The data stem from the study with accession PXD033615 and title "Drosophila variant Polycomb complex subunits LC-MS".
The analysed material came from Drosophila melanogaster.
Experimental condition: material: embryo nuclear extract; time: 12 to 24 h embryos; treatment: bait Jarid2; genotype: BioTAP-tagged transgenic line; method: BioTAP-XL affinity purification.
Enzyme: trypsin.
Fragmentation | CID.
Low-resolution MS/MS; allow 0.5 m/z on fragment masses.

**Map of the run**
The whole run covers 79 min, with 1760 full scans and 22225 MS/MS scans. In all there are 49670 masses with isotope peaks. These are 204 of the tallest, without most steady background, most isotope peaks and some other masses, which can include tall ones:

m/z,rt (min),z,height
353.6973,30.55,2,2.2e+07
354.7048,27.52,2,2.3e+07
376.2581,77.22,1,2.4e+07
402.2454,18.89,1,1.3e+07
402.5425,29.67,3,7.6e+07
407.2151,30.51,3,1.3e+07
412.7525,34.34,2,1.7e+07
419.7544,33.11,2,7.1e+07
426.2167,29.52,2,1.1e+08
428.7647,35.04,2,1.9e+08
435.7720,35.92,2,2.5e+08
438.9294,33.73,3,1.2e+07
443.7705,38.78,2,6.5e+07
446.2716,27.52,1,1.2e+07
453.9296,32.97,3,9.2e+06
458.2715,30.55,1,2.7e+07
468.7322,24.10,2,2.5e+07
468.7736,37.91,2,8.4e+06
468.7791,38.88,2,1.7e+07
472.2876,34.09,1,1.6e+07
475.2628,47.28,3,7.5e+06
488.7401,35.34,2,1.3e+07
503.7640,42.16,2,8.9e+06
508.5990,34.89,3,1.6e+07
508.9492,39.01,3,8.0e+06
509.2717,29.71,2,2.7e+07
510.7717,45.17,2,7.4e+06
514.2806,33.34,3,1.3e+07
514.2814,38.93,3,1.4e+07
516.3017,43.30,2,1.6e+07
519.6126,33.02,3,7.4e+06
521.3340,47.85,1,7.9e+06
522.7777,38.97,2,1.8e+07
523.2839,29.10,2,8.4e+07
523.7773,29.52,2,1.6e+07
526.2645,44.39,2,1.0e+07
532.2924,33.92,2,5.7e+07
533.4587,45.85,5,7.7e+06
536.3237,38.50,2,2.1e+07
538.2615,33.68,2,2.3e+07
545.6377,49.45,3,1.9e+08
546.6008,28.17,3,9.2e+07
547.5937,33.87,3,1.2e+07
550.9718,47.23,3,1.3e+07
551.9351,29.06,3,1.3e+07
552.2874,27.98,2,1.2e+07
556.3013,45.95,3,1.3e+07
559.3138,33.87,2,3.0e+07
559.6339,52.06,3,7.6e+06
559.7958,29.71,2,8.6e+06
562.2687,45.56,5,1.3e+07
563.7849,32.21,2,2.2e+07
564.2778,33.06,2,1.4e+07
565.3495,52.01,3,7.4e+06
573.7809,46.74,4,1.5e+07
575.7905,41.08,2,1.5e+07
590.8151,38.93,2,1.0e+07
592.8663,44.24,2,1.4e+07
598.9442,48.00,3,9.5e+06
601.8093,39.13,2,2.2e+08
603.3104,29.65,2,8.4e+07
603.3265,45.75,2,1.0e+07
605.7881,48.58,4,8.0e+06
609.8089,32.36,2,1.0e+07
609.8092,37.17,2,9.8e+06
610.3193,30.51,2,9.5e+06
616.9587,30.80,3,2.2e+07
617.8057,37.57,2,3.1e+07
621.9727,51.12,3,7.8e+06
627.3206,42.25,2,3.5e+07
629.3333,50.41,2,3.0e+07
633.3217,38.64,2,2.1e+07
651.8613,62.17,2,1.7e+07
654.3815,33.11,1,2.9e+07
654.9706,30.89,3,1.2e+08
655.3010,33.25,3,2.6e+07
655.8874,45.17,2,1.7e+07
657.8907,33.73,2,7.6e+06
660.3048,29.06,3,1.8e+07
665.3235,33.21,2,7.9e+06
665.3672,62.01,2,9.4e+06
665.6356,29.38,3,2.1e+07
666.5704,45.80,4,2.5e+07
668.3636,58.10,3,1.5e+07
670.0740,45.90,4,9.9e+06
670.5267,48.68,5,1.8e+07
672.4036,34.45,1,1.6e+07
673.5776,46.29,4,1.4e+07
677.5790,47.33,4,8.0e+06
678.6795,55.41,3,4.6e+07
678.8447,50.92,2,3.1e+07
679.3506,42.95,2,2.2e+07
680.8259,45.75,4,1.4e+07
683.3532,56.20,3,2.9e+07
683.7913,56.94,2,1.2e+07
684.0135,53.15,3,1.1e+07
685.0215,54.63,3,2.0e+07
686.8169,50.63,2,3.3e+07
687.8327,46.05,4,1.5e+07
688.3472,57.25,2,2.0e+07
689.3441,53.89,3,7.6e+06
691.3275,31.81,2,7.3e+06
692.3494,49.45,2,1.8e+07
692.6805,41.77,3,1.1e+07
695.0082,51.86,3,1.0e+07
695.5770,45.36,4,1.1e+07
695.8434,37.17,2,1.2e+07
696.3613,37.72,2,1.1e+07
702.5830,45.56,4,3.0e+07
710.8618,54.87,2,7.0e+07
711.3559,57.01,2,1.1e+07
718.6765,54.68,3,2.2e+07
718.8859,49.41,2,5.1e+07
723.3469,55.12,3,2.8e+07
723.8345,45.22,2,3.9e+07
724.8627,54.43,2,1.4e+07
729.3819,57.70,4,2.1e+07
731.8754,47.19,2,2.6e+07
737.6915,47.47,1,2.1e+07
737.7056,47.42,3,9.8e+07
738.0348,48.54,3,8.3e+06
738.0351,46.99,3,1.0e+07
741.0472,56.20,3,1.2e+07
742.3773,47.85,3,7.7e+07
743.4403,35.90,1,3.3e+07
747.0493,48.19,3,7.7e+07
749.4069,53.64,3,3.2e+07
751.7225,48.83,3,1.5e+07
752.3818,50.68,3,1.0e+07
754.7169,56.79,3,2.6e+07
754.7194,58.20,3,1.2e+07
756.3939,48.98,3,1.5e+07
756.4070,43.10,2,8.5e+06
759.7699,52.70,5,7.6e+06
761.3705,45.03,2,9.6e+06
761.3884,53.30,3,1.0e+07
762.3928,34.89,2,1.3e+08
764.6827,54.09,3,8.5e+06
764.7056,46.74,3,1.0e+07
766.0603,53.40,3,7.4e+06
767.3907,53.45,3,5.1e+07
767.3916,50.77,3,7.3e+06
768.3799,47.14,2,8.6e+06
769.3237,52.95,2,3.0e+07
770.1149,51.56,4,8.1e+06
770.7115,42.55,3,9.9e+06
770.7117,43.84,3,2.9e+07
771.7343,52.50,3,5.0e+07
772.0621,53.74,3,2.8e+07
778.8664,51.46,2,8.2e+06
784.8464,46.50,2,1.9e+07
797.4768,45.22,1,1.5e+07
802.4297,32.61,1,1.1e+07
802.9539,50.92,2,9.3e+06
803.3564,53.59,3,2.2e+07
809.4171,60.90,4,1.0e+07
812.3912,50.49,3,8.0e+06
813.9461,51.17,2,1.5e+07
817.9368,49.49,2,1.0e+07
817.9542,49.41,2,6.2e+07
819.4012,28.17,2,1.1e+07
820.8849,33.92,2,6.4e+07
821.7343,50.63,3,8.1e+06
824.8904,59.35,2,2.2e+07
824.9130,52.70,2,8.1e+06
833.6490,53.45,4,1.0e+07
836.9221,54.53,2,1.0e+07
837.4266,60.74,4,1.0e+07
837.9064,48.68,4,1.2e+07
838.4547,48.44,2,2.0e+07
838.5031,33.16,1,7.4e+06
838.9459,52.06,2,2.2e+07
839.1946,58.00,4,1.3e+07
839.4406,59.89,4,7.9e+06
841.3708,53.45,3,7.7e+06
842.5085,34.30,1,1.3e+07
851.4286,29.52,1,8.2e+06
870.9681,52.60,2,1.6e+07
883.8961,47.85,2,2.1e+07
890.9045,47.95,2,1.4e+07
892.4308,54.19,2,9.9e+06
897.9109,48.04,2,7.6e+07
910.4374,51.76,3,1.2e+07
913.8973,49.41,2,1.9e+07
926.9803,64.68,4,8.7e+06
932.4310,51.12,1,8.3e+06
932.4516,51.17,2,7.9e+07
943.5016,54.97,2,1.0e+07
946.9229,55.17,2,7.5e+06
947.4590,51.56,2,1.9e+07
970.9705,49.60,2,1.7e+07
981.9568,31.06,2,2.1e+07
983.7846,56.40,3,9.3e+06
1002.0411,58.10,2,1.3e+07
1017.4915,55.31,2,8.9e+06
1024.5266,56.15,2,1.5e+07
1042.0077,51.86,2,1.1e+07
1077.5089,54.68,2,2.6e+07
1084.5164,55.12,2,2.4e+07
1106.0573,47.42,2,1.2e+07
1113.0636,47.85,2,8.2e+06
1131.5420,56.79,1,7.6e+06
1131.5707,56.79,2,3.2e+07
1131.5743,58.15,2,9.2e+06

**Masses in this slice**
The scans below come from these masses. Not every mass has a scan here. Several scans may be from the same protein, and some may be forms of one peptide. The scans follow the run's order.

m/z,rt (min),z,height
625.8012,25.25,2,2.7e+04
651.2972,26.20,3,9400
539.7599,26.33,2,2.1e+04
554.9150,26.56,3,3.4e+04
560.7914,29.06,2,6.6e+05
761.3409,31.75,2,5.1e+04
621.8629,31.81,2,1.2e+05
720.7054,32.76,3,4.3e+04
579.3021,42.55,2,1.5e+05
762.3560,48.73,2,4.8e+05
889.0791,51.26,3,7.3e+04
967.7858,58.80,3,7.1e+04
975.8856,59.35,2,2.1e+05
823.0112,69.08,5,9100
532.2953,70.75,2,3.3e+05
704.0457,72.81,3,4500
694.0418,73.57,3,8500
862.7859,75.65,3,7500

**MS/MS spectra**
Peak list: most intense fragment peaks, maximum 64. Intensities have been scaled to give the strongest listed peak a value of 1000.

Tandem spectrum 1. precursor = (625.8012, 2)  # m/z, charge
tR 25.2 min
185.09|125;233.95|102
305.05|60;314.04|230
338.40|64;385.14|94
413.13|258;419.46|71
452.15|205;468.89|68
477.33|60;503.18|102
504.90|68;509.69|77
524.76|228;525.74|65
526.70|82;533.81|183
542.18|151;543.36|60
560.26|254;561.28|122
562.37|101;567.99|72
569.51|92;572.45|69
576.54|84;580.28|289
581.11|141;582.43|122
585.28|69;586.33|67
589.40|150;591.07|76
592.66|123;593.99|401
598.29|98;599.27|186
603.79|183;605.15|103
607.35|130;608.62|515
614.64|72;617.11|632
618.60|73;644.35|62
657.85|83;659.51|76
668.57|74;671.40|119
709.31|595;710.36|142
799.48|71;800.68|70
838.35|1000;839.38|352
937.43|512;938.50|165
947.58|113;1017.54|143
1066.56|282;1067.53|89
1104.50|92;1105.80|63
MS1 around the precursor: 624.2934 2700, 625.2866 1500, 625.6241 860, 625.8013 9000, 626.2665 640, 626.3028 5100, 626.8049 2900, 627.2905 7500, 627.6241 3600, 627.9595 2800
Rank 1: LAEVEEQM[+15.9949]ASK
Confidence: 0.99
From: Nucleosome-remodeling factor subunit NURF301 (E(bx), Q9W0T1)
Peak labels:
* 185.09 = b2+
* 233.95 = y2+
* 305.05 = y3+
* 314.04 = b3+
* 385.14 = a4+
* 413.13 = b4+
* 452.15 = y4+
* 533.81 = y9++
* 542.18 = b5+
* 543.36 = b5+ isotope
* 569.51 = y10++
* 580.28 = y5+
* 581.11 = y5+ isotope
* 617.11 = precursor-H2O++
* 671.40 = b6+
* 709.31 = y6+
* 710.36 = y6+ isotope
* 799.48 = b7+
* 838.35 = y7+
* 839.38 = y7+ isotope
* 937.43 = y8+
* 938.50 = y8+ isotope
* 1017.54 = b9+
* 1066.56 = y9+
* 1067.53 = y9+ isotope
* 1104.50 = b10+

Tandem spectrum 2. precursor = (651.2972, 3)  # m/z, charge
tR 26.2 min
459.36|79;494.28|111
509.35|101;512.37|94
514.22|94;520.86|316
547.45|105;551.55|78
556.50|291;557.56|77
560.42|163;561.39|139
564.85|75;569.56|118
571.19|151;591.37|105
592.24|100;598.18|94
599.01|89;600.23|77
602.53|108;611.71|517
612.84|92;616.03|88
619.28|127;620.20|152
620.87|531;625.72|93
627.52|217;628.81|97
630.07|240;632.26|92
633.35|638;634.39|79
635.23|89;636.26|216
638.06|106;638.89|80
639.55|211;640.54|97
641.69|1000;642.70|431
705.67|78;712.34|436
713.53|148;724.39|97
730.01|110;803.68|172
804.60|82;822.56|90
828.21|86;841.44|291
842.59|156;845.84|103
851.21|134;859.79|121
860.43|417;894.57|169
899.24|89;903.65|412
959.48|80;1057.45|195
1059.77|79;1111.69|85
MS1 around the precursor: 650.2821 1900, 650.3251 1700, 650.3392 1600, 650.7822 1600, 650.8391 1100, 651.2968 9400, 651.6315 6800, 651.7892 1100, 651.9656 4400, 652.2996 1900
Rank 1: LVNHTSASDDAEAM[+15.9949]M[+15.9949]ISK
Confidence: 0.99
From: Cullin homolog 1 (Cul1, Q24311)
Peak labels:
* 494.28 = y4+
* 514.22 = y9++
* 520.86 = b10++
* 547.45 = b5-H2O+ or b11-H2O++
* 556.50 = b11++
* 620.87 = b12++
* 712.34 = y6+
* 713.53 = y6+ isotope
* 730.01 = b14++
* 803.68 = b15++
* 841.44 = y7+
* 842.59 = y7+ isotope
* 903.65 = b17++
* 1111.69 = b11+

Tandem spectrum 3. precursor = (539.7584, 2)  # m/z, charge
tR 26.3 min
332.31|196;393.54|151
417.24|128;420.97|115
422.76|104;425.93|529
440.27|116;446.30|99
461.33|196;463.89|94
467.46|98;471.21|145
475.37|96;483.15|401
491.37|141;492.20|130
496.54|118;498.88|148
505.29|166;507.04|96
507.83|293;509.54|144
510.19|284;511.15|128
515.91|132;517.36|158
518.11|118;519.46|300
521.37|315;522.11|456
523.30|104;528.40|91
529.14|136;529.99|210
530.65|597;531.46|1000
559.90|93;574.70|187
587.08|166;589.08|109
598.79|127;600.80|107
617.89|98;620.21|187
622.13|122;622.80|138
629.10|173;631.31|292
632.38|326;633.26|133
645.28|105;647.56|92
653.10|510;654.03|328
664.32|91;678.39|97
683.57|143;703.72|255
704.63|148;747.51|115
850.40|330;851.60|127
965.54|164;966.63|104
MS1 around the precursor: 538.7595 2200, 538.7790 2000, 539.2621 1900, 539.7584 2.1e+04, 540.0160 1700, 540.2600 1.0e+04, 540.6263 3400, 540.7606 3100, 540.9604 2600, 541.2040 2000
Rank 1: LDM[+15.9949]ELEGQK
Confidence: 0.99
From: GH08712p (Snr1, Q24090)
Peak labels:
* 332.31 = y3+
* 425.93 = y7++
* 461.33 = y4+
* 505.29 = b4+
* 530.65 = precursor-H2O++
* 747.51 = b6+
* 850.40 = y7+
* 965.54 = y8+
* 966.63 = y8+ isotope

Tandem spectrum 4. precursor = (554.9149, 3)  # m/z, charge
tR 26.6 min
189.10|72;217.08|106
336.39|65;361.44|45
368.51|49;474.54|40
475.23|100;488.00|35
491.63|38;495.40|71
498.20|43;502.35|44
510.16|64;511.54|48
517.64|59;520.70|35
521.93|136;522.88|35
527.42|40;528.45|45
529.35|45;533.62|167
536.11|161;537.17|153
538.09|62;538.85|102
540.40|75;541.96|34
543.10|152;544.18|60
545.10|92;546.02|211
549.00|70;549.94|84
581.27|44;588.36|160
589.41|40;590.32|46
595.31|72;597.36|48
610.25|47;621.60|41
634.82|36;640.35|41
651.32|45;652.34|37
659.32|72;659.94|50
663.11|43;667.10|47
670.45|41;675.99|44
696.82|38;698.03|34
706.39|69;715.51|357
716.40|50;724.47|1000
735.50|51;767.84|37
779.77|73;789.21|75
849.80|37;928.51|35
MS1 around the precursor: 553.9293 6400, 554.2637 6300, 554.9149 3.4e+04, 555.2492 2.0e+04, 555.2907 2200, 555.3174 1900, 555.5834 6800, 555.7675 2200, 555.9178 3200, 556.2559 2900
Rank 1: SEEEHSDNM[+15.9949]LNTIK
Confidence: 0.98
From: Transcription factor Adf-1 (Adf1, P05552)
Peak labels:
* 189.10 = a2+
* 217.08 = b2+
* 475.23 = y4+ or b4+
* 588.36 = y5+
* 589.41 = y5+ isotope
* 659.32 = y11++
* 735.50 = y6+

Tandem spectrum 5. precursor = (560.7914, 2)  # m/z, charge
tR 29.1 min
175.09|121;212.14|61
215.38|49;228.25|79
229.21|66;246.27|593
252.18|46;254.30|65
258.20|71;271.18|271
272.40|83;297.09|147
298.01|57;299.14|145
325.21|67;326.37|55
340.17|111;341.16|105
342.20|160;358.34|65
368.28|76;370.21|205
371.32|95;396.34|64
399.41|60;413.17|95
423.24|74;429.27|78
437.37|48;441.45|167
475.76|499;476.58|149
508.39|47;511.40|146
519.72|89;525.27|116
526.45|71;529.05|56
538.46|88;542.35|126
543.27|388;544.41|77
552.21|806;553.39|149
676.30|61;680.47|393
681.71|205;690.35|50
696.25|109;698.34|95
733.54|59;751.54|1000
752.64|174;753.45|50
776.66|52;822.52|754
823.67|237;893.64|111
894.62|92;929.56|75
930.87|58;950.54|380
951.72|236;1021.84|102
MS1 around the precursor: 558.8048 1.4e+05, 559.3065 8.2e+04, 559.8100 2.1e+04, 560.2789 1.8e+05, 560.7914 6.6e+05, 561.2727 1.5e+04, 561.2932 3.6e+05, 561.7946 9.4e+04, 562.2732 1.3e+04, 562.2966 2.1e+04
Rank 1: VAGAAAQEFTR
Confidence: 0.99
From: Vitellogenin-1 (Yp1, P02843)
Peak labels:
* 175.09 = y1+
* 228.25 = b3+
* 258.20 = y2-H2O+
* 271.18 = a4+
* 299.14 = b4+
* 370.21 = b5+
* 441.45 = b6+
* 475.76 = y9++
* 511.40 = y10++
* 680.47 = y5+
* 698.34 = b8+
* 733.54 = y6-H2O+
* 751.54 = y6+
* 752.64 = y6+ isotope
* 822.52 = y7+
* 823.67 = y7+ isotope
* 893.64 = y8+
* 929.56 = b10-NH3+
* 950.54 = y9+
* 951.72 = y9+ isotope

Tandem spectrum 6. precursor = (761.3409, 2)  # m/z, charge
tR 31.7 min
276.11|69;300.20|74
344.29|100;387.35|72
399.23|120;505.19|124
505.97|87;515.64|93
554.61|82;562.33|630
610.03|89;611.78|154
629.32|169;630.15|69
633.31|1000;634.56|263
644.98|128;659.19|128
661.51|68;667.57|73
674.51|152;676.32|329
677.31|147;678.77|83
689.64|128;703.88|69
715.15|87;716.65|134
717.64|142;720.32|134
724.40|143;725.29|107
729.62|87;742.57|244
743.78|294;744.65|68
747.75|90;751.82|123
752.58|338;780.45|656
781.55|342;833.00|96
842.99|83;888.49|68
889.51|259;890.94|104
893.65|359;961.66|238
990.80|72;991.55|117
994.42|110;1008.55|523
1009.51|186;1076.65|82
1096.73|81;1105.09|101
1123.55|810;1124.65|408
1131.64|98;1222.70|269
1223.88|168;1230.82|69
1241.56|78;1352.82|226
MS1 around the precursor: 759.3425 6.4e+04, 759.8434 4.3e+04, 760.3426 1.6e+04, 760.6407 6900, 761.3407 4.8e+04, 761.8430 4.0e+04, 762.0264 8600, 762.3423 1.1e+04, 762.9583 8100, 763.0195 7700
Rank 1: AVEVDDIM[+15.9949]AGNDEK
Confidence: 0.99
From: GH08712p (Snr1, Q24090)
Peak labels:
* 276.11 = y2+
* 300.20 = b3+
* 399.23 = b4+
* 505.19 = y4+ or y9++
* 562.33 = y5+
* 611.78 = y11++
* 629.32 = b6+
* 630.15 = b6+ isotope
* 633.31 = y6+
* 667.57 = y12-H2O++
* 676.32 = y12++
* 724.40 = b7-H2O+
* 742.57 = b7+
* 752.58 = precursor-H2O++
* 780.45 = y7+
* 781.55 = y7+ isotope
* 889.51 = b8+
* 893.65 = y8+
* 991.55 = y9-NH3+
* 1008.55 = y9+
* 1009.51 = y9+ isotope
* 1123.55 = y10+
* 1124.65 = y10+ isotope
* 1131.64 = b11+
* 1222.70 = y11+
* 1223.88 = y11+ isotope

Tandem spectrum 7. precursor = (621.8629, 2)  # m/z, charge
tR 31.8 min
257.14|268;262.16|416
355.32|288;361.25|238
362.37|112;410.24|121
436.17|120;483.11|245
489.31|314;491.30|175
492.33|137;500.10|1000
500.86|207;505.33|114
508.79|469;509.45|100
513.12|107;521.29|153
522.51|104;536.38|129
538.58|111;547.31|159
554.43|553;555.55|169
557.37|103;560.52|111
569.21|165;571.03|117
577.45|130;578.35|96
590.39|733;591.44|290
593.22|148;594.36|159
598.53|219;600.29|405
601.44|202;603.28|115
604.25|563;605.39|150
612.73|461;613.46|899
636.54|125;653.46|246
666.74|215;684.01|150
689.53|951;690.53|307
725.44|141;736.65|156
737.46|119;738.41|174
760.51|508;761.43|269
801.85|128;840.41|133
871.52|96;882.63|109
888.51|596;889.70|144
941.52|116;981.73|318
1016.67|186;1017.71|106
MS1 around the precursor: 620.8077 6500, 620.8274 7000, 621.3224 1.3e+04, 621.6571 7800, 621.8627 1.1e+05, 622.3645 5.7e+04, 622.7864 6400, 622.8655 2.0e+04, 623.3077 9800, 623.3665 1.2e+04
Rank 1: IIQQAVTQVSR
Confidence: 0.99
From: Nucleosome-remodeling factor subunit NURF301 (E(bx), Q9W0T1)
Peak labels:
* 262.16 = y2+
* 355.32 = b3+
* 361.25 = y3+
* 489.31 = y4+
* 508.79 = y9++
* 536.38 = b5-H2O+
* 554.43 = b5+
* 555.55 = b5+ isotope
* 590.39 = y5+
* 591.44 = y5+ isotope
* 612.73 = precursor-H2O++
* 653.46 = b6+
* 689.53 = y6+
* 690.53 = y6+ isotope
* 760.51 = y7+
* 761.43 = y7+ isotope
* 871.52 = y8-NH3+
* 882.63 = b8+
* 888.51 = y8+
* 889.70 = y8+ isotope
* 981.73 = b9+
* 1016.67 = y9+
* 1017.71 = y9+ isotope

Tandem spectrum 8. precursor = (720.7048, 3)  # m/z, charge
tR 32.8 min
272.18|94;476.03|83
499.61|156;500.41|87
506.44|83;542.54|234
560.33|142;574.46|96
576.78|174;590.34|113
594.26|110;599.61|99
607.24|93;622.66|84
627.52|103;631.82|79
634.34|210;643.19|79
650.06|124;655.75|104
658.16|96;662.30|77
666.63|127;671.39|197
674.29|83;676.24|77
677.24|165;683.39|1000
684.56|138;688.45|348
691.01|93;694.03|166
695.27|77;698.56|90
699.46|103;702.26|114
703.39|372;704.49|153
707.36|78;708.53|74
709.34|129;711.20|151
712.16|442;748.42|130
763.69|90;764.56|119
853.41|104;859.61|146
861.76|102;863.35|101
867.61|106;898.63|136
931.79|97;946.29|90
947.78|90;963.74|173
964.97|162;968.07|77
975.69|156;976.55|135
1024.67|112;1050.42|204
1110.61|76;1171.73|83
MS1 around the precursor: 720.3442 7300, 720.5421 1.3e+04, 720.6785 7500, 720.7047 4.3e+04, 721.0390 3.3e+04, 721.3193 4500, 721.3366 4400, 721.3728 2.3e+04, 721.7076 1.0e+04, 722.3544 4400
Rank 1: IPSDM[+15.9949]KPLLVSSQNNTANSK
Confidence: 0.99
From: Nucleosome-remodeling factor subunit NURF301 (E(bx), Q9W0T1)
Peak labels:
* 506.44 = b9++
* 560.33 = b5+
* 599.61 = b11++
* 631.82 = y12++
* 634.34 = y6+
* 643.19 = b12++
* 671.39 = b6-NH3+
* 683.39 = y19+++
* 688.45 = b6+ or y13++
* 707.36 = b13++
* 748.42 = y7+
* 898.63 = b8+
* 975.69 = y18++
* 1050.42 = y10+
* 1110.61 = b10+

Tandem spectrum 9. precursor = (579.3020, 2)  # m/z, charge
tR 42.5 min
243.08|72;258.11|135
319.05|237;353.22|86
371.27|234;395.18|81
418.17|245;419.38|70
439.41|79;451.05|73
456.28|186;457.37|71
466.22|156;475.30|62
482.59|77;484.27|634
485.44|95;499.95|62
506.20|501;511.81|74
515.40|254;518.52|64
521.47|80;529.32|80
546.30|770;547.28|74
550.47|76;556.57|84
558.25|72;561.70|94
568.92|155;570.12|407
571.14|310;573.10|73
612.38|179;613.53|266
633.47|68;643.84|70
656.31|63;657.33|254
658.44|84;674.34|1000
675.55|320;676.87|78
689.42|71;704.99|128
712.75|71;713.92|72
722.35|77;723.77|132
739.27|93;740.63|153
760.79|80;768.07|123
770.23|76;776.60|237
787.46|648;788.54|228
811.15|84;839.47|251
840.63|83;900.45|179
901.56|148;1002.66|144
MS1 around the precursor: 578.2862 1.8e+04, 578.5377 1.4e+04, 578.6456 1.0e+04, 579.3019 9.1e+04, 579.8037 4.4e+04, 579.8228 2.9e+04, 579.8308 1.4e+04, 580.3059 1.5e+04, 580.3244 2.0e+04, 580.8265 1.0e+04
Rank 1: GAELLQQVYH
Confidence: 0.99
From: Vitellogenin-1 (Yp1, P02843)
Peak labels:
* 258.11 = b3+
* 319.05 = y2+
* 353.22 = b4-H2O+
* 371.27 = b4+
* 418.17 = y3+
* 456.28 = a5+
* 466.22 = b5-H2O+
* 484.27 = b5+
* 485.44 = b5+ isotope
* 515.40 = y8++
* 529.32 = y4-NH3+
* 546.30 = y4+
* 547.28 = y4+ isotope
* 570.12 = precursor-H2O++
* 612.38 = b6+
* 656.31 = y5-H2O+
* 657.33 = y5-NH3+
* 658.44 = y5-NH3+ isotope
* 674.34 = y5+
* 722.35 = b7-H2O+
* 787.46 = y6+
* 788.54 = y6+ isotope
* 839.47 = b8+
* 840.63 = b8+ isotope
* 900.45 = y7+
* 1002.66 = b9+

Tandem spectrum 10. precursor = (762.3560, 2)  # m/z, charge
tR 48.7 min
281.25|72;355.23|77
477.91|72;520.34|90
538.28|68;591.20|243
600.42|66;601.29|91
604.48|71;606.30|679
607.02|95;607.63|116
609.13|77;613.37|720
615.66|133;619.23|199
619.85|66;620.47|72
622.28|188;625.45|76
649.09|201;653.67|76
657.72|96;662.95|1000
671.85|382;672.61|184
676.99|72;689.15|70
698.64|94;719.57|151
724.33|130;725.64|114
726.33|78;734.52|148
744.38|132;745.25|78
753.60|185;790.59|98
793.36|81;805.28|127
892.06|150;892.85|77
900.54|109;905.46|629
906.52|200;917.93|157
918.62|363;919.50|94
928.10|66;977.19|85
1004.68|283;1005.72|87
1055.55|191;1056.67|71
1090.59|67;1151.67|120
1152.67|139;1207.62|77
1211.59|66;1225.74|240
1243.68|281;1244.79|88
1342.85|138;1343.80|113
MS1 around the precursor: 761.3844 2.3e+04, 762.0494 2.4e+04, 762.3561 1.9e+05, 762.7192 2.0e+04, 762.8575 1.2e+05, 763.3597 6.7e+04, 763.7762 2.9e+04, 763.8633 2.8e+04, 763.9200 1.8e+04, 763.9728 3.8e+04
Rank 1: GDAEFVDAIHTSVY
Confidence: 0.99
From: Vitellogenin-1 (Yp1, P02843)
Peak labels:
* 281.25 = y2+
* 355.23 = b4-H2O+
* 520.34 = b5+
* 601.29 = b6-H2O+
* 606.30 = y5+
* 619.23 = b6+
* 662.95 = b13-H2O++
* 671.85 = b13++
* 719.57 = y6+
* 734.52 = b7+
* 753.60 = precursor-H2O++
* 790.59 = y7+
* 805.28 = b8+
* 900.54 = b9-H2O+
* 905.46 = y8+
* 906.52 = y8+ isotope
* 918.62 = b9+
* 919.50 = b9+ isotope
* 1004.68 = y9+
* 1005.72 = y9+ isotope
* 1055.55 = b10+
* 1056.67 = b10+ isotope
* 1151.67 = y10+
* 1225.74 = b12-H2O+
* 1243.68 = b12+
* 1244.79 = b12+ isotope
* 1342.85 = b13+
* 1343.80 = b13+ isotope

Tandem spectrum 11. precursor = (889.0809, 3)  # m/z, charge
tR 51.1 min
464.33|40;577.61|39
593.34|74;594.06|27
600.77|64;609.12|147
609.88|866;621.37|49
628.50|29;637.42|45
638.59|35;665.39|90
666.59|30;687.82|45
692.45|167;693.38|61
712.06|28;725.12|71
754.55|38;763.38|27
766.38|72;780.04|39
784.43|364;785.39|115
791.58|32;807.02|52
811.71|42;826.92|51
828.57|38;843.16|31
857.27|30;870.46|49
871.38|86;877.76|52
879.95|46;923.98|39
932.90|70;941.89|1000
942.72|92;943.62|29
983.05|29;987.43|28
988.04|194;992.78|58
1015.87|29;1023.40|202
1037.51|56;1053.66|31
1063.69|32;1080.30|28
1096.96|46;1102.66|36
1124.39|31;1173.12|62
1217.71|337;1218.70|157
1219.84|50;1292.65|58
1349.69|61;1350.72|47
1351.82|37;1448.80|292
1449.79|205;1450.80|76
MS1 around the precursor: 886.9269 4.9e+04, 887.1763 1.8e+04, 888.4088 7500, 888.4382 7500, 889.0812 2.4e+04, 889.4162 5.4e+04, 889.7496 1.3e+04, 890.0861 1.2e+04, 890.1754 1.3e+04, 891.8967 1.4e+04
Rank 1: SGDVDFYPN[+0.9840]GPAAGVPGASNVVEAAM[+15.9949]R
Confidence: 0.95
From: Vitellogenin-1 (Yp1, P02843)
Peak labels:
* 464.33 = y4+
* 593.34 = y5+
* 621.37 = b6+
* 692.45 = y6+
* 693.38 = y6+ isotope
* 766.38 = b7-H2O+
* 784.43 = b7+
* 785.39 = b7+ isotope
* 791.58 = y7+
* 807.02 = y17++
* 941.89 = y20++
* 1023.40 = y21++
* 1053.66 = b10+
* 1063.69 = y10+
* 1102.66 = y11-H2O+
* 1217.71 = y12+
* 1218.70 = y12+ isotope
* 1292.65 = b13+
* 1349.69 = b14+
* 1350.72 = b14+ isotope
* 1448.80 = b15+
* 1449.79 = b15+ isotope

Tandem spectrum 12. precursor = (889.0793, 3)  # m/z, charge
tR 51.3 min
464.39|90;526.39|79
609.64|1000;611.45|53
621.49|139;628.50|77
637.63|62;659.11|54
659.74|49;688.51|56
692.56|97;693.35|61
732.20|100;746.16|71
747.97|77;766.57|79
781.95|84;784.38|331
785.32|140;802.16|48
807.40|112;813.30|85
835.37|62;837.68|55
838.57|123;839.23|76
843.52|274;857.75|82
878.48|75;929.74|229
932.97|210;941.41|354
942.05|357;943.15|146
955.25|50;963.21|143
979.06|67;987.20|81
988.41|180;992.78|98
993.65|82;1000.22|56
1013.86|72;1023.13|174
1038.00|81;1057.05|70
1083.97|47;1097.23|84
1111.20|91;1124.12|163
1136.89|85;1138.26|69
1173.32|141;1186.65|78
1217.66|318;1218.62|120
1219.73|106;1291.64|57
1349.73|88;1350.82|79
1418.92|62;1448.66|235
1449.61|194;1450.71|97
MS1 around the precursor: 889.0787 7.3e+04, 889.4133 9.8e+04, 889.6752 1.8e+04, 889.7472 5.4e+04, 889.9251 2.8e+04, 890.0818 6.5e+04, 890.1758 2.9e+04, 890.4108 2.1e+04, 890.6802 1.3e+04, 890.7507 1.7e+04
The same precursor as scan 11 and at about the same time. The peaks in common include that scan's b7+, b14+, b15+, y4+, y12+, y17++, y20++ and y21++.
Rank 1: SGDVDFYPN[+0.9840]GPAAGVPGASNVVEAAM[+15.9949]R
Confidence: 0.80
From: Vitellogenin-1 (Yp1, P02843), if the peptide is right
Peak labels:
* 464.39 = y4+
* 609.64 = y12++
* 659.11 = y13++
* 784.38 = b7+
* 785.32 = b7+ isotope
* 802.16 = b17++
* 807.40 = y17++
* 941.41 = y20++
* 1023.13 = y21++
* 1217.66 = y12+
* 1218.62 = y12+ isotope
* 1349.73 = b14+
* 1350.82 = b14+ isotope
* 1448.66 = b15+
* 1449.61 = b15+ isotope

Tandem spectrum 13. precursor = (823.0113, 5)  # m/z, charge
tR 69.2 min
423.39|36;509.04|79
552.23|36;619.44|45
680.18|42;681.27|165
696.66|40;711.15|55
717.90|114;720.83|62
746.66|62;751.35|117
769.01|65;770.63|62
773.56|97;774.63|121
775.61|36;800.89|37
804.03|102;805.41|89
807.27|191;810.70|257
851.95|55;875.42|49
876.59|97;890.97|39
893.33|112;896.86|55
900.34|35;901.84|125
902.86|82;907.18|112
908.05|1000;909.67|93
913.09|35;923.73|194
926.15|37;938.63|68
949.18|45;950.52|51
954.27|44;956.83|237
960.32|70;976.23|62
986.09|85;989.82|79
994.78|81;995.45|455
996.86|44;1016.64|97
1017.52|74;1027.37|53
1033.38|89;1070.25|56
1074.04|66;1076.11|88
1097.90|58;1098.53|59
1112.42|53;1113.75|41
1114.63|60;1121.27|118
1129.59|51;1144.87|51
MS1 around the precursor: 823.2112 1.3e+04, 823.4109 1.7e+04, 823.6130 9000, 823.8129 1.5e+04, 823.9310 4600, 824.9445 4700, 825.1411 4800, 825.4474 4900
Against scan 5, this peptide measures about 2990.45 Da heavier. Recurring here: that scan's y6+, y8+ and y9+.
Rank 1: WIVQM[+15.9949]VNELDM[+15.9949]PFDTIHLIGQNVGAHVAGAAAQEFTR
Confidence: 0.90
From: Vitellogenin-1 (Yp1, P02843)
Peak labels:
* 423.39 = y3+
* 552.23 = y4+
* 751.35 = y6+
* 773.56 = b6+
* 805.41 = y7-NH3+
* 893.33 = y8+
* 949.18 = y19++
* 950.52 = y9+
* 956.83 = y27+++
* 1016.64 = b8+
* 1017.52 = b8+ isotope
* 1121.27 = b31+++
* 1129.59 = b9+

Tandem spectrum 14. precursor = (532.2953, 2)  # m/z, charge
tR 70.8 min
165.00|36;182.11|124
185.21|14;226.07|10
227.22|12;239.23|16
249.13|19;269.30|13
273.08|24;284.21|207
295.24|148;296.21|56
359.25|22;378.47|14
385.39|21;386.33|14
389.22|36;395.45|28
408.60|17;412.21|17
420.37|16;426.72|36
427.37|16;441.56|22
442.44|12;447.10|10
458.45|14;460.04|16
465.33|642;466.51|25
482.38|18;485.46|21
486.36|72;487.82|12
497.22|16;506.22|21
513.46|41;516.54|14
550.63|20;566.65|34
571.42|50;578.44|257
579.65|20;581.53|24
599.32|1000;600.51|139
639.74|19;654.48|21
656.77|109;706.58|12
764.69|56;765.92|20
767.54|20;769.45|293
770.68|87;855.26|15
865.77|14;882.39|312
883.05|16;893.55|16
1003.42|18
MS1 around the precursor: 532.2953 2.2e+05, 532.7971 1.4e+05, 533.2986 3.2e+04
Rank 1: GLEWIGIIY
Confidence: 0.99
Peak labels:
* 182.11 = y1+
* 295.24 = y2+
* 465.33 = y4+
* 466.51 = y4+ isotope
* 486.36 = b4+
* 571.42 = a5+
* 578.44 = y5+
* 599.32 = b5+
* 600.51 = b5+ isotope
* 769.45 = b7+
* 882.39 = b8+

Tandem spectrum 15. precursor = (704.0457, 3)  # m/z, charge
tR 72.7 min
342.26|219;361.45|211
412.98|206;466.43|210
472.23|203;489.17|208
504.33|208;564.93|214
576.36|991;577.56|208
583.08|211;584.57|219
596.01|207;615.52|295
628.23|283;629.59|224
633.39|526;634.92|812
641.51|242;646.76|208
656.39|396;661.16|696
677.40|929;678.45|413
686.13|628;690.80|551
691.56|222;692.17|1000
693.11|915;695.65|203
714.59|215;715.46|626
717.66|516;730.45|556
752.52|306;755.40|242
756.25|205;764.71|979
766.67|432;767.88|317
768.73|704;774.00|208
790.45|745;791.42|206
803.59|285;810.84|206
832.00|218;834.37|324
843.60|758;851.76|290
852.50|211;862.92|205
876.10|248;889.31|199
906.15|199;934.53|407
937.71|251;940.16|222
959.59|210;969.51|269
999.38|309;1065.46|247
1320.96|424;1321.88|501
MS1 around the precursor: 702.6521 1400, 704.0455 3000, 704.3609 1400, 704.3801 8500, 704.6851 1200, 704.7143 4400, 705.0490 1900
Rank 1: LEVLQFLSDQFLTSNSIR
Confidence: 0.99
From: Nucleosome-remodeling factor subunit NURF301 (E(bx), Q9W0T1)
Peak labels:
* 342.26 = b3+
* 489.17 = y4+
* 576.36 = y5+
* 577.56 = y5+ isotope
* 661.16 = b11++
* 677.40 = y6+
* 678.45 = y6+ isotope
* 690.80 = y12++
* 717.66 = b12++
* 730.45 = b6+
* 755.40 = y13-H2O++
* 764.71 = y13++
* 790.45 = y7+
* 791.42 = y7+ isotope
* 843.60 = b7+
* 876.10 = y15-H2O++
* 934.53 = y16++
* 959.59 = b17-H2O++
* 999.38 = y17++
* 1065.46 = y9+

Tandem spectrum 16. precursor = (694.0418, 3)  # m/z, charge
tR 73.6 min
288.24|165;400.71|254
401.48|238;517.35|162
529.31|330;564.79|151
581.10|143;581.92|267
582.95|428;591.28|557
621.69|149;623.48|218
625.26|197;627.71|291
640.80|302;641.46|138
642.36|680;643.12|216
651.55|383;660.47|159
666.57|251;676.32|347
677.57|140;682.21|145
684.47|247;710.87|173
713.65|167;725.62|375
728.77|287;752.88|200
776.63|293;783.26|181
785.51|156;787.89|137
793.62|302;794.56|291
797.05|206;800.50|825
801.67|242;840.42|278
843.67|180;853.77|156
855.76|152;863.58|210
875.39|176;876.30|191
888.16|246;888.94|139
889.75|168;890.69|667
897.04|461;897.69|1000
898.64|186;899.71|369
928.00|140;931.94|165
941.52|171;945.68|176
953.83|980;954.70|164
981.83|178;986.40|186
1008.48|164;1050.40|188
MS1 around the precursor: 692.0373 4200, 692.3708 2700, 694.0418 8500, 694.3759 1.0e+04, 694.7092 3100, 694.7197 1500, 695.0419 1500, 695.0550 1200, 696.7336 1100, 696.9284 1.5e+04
Rank 1: SLTWGDYGTSLVSAIQLLR
Confidence: 0.99
From: Transcription activator GAGA (Trl, Q08605)
Peak labels:
* 288.24 = y2+
* 529.31 = y4+
* 591.28 = b11++
* 640.80 = b12++
* 642.36 = y5+
* 660.47 = b6+
* 684.47 = b13++
* 710.87 = y13++ or b14-H2O++
* 776.63 = b15++
* 797.05 = y15++
* 800.50 = y7+
* 801.67 = y7+ isotope
* 840.42 = b16++
* 897.04 = b17++
* 899.71 = y8+
* 953.83 = b18++

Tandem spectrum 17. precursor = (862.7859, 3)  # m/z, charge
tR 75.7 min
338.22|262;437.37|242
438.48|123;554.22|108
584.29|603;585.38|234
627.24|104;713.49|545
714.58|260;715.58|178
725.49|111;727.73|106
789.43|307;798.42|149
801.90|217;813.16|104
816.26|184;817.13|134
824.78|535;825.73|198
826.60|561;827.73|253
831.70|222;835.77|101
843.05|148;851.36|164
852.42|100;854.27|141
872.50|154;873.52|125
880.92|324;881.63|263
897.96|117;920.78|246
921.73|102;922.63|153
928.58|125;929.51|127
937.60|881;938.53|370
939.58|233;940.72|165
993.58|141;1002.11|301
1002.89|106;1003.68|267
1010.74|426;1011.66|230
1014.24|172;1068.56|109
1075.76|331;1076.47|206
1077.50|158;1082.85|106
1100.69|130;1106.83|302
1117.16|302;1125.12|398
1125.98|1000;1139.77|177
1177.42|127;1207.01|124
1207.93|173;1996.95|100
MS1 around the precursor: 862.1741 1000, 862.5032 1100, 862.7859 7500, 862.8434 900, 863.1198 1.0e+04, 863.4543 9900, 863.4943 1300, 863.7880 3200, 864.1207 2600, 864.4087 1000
Rank 1: HPVVM[+15.9949]LAGVNANDLEALLEFVYR
Confidence: 0.99
From: Transcription activator GAGA (Trl, Q08605)
Peak labels:
* 338.22 = y2+
* 437.37 = y3+
* 584.29 = y4+
* 585.38 = y4+ isotope
* 627.24 = y10++
* 713.49 = y5+
* 714.58 = y5+ isotope
* 824.78 = b16++
* 826.60 = y6+
* 827.73 = y6+ isotope
* 880.92 = b17++
* 920.78 = b9+
* 921.73 = b9+ isotope
* 922.63 = y7-NH3+
* 928.58 = b18-H2O++
* 937.60 = b18++
* 1002.11 = b19++
* 1010.74 = y8+
* 1011.66 = y8+ isotope
* 1075.76 = b20++
* 1125.12 = b21++
* 1139.77 = y9+
* 1207.01 = b22++

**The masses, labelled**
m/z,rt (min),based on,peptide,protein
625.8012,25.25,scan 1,LAEVEEQM[+15.9949]ASK,E(bx)
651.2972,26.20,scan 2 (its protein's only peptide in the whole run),LVNHTSASDDAEAM[+15.9949]M[+15.9949]ISK,Cul1 (rests on one peptide)
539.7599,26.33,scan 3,LDM[+15.9949]ELEGQK,Snr1
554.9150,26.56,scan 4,SEEEHSDNM[+15.9949]LNTIK,Adf1
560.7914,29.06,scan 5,VAGAAAQEFTR,Yp1
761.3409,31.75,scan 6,AVEVDDIM[+15.9949]AGNDEK,Snr1
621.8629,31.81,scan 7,IIQQAVTQVSR,E(bx)
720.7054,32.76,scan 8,IPSDM[+15.9949]KPLLVSSQNNTANSK,E(bx)
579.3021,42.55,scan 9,GAELLQQVYH,Yp1
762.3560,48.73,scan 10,GDAEFVDAIHTSVY,Yp1
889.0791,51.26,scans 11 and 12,SGDVDFYPN[+0.9840]GPAAGVPGASNVVEAAM[+15.9949]R,Yp1
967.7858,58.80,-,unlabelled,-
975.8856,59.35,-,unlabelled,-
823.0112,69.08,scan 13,WIVQM[+15.9949]VNELDM[+15.9949]PFDTIHLIGQNVGAHVAGAAAQEFTR,Yp1
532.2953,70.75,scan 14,GLEWIGIIY,-
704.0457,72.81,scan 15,LEVLQFLSDQFLTSNSIR,E(bx)
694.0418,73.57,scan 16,SLTWGDYGTSLVSAIQLLR,Trl
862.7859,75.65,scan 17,HPVVM[+15.9949]LAGVNANDLEALLEFVYR,Trl

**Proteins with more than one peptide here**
- Scans 1, 7, 8 and 15: 4 peptides of Nucleosome-remodeling factor subunit NURF301 (E(bx), Q9W0T1). These scans cover residues 310-327, 870-900 and 1550-1560 of its 2669 residues.
- Scans 3 and 6: 2 peptides of GH08712p (Snr1, Q24090). These scans cover residues 78-91 and 175-183 of its 370 residues.
- Scans 5, 9, 10, 11 and 13: 5 peptides of Vitellogenin-1 (Yp1, P02843). These scans cover residues 66-75, 234-270, 301-314 and 322-348 of its 439 residues. Scan 12 may belong here too.
- Scans 16 and 17: 2 peptides of Transcription activator GAGA (Trl, Q08605). These scans cover residues 10-28 and 70-92 of its 581 residues.